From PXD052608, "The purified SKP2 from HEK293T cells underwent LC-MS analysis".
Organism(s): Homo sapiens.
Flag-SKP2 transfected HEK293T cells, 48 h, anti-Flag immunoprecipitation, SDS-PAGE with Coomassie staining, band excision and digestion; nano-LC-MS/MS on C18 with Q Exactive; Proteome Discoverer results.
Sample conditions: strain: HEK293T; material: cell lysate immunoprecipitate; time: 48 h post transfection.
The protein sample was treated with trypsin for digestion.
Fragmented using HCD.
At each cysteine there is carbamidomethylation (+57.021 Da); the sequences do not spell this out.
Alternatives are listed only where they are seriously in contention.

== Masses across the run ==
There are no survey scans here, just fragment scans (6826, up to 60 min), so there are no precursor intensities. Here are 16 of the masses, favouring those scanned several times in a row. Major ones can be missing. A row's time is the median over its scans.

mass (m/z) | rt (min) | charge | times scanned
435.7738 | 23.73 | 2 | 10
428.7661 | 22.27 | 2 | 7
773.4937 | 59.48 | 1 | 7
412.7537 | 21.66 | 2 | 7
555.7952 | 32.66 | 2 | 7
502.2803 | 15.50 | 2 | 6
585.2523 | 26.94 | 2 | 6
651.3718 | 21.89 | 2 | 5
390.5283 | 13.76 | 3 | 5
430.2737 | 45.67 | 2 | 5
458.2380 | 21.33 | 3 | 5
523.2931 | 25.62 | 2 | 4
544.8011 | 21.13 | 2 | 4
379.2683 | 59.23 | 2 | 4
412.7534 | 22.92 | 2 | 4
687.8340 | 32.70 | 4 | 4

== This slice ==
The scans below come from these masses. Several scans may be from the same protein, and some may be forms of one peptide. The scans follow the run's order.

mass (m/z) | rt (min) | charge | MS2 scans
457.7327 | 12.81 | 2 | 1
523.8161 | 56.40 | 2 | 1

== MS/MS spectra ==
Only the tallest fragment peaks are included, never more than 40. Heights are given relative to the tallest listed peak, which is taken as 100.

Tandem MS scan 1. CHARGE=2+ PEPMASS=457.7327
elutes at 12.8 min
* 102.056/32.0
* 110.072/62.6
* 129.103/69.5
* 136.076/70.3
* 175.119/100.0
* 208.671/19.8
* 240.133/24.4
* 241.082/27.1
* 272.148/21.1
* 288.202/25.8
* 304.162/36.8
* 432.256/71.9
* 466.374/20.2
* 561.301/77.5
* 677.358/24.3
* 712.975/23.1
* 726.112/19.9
Interpretation: [Gln->pyro-Glu]-QEIEKER
P(correct): 0.99
From: RNA-binding protein 25 (RBM25, P49756) (or a close relative)
Peak labels: imm(E) at 102.06 | y1 at 175.12 | b2 at 241.08 | y4-H2O^2 at 272.15 | y2 at 304.16 | y3 at 432.26 | y4 at 561.30

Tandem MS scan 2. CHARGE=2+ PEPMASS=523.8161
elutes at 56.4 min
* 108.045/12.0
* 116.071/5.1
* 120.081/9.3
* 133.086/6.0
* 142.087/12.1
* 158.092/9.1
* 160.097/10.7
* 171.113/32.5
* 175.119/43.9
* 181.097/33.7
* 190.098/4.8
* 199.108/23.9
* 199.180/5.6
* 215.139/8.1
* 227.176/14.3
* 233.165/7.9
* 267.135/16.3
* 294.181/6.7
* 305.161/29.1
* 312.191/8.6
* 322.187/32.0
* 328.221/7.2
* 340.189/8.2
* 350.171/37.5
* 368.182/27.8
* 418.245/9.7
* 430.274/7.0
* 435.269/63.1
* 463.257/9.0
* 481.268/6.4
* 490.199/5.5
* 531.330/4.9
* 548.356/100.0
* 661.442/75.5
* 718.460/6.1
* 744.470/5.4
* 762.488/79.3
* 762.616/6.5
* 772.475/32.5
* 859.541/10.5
Interpretation: [Acetyl]-ELTIFILR
P(correct): 0.90
Also possible: [Acetyl]-ELTIIFLR, probability 0.10
The order of two neighbouring residues is in doubt.
From: Thiol S-methyltransferase TMT1A (TMT1A, Q9H8H3)
Peak labels (top candidate): imm(F) at 120.08 | y1-NH3 at 158.09 | y1 at 175.12 | int IL-CO at 199.18 | int LT at 215.14 | int IL at 227.18 | b2-H2O at 267.14 | int LTI at 328.22 | b3-H2O at 368.18 | b4-H2O at 481.27 | y4-NH3 at 531.33 | y4 at 548.36 | y5 at 661.44 | y6-H2O at 744.47 | y6 at 762.49

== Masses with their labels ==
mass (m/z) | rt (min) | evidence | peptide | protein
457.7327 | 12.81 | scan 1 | [Gln->pyro-Glu]-QEIEKER | RBM25 (or a close relative)
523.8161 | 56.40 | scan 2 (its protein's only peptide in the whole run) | [Acetyl]-ELTIFILR | TMT1A (rests on one peptide)